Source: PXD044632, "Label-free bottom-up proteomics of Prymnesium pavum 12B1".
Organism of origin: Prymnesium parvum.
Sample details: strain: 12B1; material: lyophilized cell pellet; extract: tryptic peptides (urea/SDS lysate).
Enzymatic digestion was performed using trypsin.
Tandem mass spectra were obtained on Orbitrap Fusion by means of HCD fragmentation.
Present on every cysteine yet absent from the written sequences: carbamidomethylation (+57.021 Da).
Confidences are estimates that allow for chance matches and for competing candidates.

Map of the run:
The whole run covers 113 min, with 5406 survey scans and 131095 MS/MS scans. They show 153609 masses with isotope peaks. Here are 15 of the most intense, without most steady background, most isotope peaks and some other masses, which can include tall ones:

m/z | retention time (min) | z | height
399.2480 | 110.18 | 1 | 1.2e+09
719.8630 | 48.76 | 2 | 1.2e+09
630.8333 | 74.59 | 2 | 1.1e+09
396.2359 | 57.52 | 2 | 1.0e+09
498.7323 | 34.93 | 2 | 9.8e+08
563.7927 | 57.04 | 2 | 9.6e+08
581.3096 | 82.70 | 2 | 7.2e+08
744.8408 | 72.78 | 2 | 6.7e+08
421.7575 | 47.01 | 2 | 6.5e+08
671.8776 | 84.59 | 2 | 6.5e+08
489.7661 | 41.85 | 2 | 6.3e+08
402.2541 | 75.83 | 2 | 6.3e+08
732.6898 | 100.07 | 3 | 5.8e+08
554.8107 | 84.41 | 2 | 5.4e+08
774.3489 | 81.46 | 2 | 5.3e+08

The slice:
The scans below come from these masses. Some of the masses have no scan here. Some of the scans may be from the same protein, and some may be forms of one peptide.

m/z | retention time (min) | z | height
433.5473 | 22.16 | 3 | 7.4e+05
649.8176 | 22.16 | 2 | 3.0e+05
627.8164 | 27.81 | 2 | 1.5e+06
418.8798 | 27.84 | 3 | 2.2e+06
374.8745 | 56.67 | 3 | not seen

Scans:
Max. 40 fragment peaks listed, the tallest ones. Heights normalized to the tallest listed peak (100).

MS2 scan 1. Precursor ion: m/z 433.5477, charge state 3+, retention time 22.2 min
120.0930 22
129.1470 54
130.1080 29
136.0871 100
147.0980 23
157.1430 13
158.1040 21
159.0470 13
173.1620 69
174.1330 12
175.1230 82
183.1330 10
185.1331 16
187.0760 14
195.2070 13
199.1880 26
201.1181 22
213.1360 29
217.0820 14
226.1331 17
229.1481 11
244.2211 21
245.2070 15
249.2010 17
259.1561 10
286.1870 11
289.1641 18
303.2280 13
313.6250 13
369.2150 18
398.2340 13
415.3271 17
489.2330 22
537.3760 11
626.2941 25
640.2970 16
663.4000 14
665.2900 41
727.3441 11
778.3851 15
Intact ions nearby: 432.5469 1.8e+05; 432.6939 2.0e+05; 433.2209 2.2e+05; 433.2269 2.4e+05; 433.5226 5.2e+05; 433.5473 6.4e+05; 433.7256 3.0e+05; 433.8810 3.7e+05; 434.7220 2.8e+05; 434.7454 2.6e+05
Assignment: LLDETTHGQER (0.90)
Protein: Dynein heavy chain (AB1Y20_007882, A0AB34IW81)
Fragment ions:
175.12 y1
199.19 a2
626.29 y5
489.23 y4
727.34 y6

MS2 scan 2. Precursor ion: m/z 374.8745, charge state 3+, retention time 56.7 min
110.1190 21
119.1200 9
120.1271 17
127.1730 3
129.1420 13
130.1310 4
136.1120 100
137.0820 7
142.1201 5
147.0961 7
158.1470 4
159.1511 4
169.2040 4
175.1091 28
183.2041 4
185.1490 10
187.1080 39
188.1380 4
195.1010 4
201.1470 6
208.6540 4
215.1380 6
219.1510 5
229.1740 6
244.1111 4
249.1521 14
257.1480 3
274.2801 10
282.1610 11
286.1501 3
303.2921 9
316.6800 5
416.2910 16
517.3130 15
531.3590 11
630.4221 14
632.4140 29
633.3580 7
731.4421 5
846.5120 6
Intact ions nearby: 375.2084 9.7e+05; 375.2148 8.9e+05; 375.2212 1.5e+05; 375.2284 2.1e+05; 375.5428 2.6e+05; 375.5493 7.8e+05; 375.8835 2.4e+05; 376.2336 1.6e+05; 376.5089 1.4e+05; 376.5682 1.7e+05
Assignment: YLDVTDLKR (0.90)
Protein: Uncharacterized protein (AB1Y20_022051, A0AB34JES1)
Fragment ions:
416.29 y3
249.15 a2
731.44 y6
316.68 y5^2
208.65 y3^2

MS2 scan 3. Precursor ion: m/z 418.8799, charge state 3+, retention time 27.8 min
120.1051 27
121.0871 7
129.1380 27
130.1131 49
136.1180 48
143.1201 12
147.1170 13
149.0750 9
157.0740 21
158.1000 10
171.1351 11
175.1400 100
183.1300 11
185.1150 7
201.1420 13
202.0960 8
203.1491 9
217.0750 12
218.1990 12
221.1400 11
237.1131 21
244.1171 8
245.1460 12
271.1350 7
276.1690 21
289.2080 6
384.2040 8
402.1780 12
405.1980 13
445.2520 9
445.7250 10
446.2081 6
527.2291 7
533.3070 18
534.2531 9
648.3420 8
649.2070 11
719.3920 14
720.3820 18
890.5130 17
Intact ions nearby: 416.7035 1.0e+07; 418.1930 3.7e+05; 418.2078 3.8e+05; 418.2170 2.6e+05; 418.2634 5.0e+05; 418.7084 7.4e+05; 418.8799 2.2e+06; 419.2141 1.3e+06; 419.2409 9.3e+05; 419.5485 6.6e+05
Assignment: TTYGLADKETR (0.90)
Protein: Lysine--tRNA ligase (AB1Y20_018299, A0AB34JPL7)
Fragment ions:
276.17 y2
533.31 y4
719.39 y6
405.20 y3
158.10 y1-NH3
445.25 y8^2
648.34 y5

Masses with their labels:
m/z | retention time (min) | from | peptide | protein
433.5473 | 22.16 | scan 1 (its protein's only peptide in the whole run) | LLDETTHGQER | Dynein heavy chain (A0AB34IW81) (rests on one peptide)
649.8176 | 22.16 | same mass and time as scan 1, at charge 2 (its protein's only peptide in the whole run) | LLDETTHGQER | Dynein heavy chain (A0AB34IW81) (rests on one peptide)
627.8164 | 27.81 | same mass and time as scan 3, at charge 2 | TTYGLADKETR | Lysine--tRNA ligase (A0AB34JPL7)
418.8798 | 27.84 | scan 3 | TTYGLADKETR | Lysine--tRNA ligase (A0AB34JPL7)
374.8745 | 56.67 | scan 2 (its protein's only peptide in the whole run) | YLDVTDLKR | Uncharacterized protein (A0AB34JES1) (rests on one peptide)